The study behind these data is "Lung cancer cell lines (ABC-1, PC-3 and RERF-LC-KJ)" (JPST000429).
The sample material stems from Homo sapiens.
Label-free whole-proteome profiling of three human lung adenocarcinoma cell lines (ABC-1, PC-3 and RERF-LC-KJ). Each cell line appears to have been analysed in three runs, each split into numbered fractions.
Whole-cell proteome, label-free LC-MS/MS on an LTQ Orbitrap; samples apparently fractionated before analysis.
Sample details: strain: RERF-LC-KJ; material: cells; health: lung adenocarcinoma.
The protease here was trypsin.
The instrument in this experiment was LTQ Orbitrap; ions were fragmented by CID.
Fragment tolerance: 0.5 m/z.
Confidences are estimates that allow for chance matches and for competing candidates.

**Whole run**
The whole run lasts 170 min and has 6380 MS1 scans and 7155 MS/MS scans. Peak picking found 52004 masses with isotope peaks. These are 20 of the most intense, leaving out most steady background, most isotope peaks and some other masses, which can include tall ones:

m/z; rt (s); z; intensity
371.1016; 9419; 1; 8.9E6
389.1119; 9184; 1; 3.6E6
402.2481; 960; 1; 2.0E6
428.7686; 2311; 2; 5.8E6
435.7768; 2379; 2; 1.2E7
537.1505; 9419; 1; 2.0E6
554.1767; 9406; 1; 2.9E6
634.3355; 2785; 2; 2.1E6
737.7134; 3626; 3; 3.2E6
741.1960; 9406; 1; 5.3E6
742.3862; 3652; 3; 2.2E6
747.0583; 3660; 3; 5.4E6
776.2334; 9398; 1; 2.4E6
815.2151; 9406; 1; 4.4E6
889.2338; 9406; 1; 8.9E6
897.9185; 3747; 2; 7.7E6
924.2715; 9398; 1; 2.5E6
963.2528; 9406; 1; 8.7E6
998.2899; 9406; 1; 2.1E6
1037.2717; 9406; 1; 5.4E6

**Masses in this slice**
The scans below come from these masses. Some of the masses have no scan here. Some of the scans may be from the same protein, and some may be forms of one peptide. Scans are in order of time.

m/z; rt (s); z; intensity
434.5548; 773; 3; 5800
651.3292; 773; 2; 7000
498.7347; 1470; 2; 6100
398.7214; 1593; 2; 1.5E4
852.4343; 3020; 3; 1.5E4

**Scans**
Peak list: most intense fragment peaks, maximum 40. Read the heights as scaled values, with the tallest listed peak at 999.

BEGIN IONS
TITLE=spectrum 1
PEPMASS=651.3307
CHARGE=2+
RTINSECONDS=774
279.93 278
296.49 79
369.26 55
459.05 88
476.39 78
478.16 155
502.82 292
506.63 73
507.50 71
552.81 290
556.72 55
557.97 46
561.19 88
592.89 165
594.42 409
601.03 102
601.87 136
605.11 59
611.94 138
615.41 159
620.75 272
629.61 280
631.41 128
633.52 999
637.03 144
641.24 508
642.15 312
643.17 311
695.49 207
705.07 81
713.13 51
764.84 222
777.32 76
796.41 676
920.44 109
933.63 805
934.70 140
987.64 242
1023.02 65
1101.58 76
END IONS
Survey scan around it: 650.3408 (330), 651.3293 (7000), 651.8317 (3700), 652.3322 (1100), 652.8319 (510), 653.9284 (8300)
Putative peptide: TPVAHTTSASSSR (confidence 99%)
Interpreted peaks:
y6	594.42
y7 +T	695.49
y8 +T	796.41
y9 +H	933.63
y10 2+ +A	502.82
y12 2+ +PV	601.03
b4	369.26
b5 +H	506.63
y10-NH3	987.64
b8-H2O	777.32
y9 M+1	934.70

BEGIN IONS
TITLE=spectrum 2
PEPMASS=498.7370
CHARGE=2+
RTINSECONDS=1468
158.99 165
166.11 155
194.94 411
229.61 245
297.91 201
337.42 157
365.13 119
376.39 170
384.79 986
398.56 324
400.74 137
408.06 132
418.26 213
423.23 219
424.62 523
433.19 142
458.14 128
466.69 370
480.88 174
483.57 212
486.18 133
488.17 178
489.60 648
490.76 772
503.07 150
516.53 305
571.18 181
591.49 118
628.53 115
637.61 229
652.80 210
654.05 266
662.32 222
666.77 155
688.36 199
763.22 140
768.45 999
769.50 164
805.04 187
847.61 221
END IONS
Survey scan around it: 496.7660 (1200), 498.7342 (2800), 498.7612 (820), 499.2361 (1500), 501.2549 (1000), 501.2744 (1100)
Putative peptide: DLRMMISM (confidence 55%)
Interpreted peaks:
y6	768.45
y6 2+	384.79
b4	516.53
b7 +MIS	847.61
b7 2+	424.62
precursor-H2O 2+	489.60
y6 M+1	769.50

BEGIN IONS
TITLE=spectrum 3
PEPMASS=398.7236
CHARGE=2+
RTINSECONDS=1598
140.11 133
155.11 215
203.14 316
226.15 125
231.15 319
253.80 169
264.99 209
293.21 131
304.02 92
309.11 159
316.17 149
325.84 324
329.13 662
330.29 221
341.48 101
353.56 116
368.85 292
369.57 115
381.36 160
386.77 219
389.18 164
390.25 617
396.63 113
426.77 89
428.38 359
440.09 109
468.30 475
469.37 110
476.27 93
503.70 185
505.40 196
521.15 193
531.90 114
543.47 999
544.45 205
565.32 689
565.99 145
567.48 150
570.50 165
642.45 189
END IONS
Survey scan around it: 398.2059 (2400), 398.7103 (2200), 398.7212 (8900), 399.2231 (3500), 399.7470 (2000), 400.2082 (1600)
Putative peptide: GPVDVPGR (confidence 98%)
Interpreted peaks:
y3 +PGR	329.13
y4 +V	428.38
y5 +D	543.47
y6 +V	642.45
b2 +GP	155.11
b5 +VDV	468.30
b6 +P	565.32
a3	226.15
b5 M+1	469.37
y5 M+1	544.45

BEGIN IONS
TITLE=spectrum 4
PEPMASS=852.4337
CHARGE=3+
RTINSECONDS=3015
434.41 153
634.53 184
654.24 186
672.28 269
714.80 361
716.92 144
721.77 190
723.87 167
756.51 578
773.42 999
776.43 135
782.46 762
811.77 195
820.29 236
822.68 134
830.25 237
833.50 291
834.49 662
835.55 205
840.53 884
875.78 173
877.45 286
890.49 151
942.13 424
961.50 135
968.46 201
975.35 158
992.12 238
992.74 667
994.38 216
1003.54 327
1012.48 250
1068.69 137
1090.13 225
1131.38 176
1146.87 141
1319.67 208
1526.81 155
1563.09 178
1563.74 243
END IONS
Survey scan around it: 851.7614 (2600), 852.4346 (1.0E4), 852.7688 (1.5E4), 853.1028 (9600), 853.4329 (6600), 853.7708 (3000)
Putative peptide: VVTTMATMPTATASTVPSSSTVGTTR (confidence 60%)
Interpreted peaks:
y4	434.41
y6 +TV	634.53
y10	992.74
b16	1563.74
b16 2+	782.46
b20 2+	961.50
b23 2+ +TVG	1090.13
y9-H2O	877.45
b16-H2O 2+	773.42
y21 2+ or b21 2+	1012.48

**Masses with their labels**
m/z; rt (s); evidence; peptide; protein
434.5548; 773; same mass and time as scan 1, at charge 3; TPVAHTTSASSSR; MUC6
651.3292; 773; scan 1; TPVAHTTSASSSR; MUC6
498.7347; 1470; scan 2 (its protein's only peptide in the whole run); DLRMMISM (uncertain); DUSP21, if the peptide is right (rests on one peptide)
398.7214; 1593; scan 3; GPVDVPGR; SLC38A10
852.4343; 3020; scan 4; VVTTMATMPTATASTVPSSSTVGTTR (uncertain); MUC5B, if the peptide is right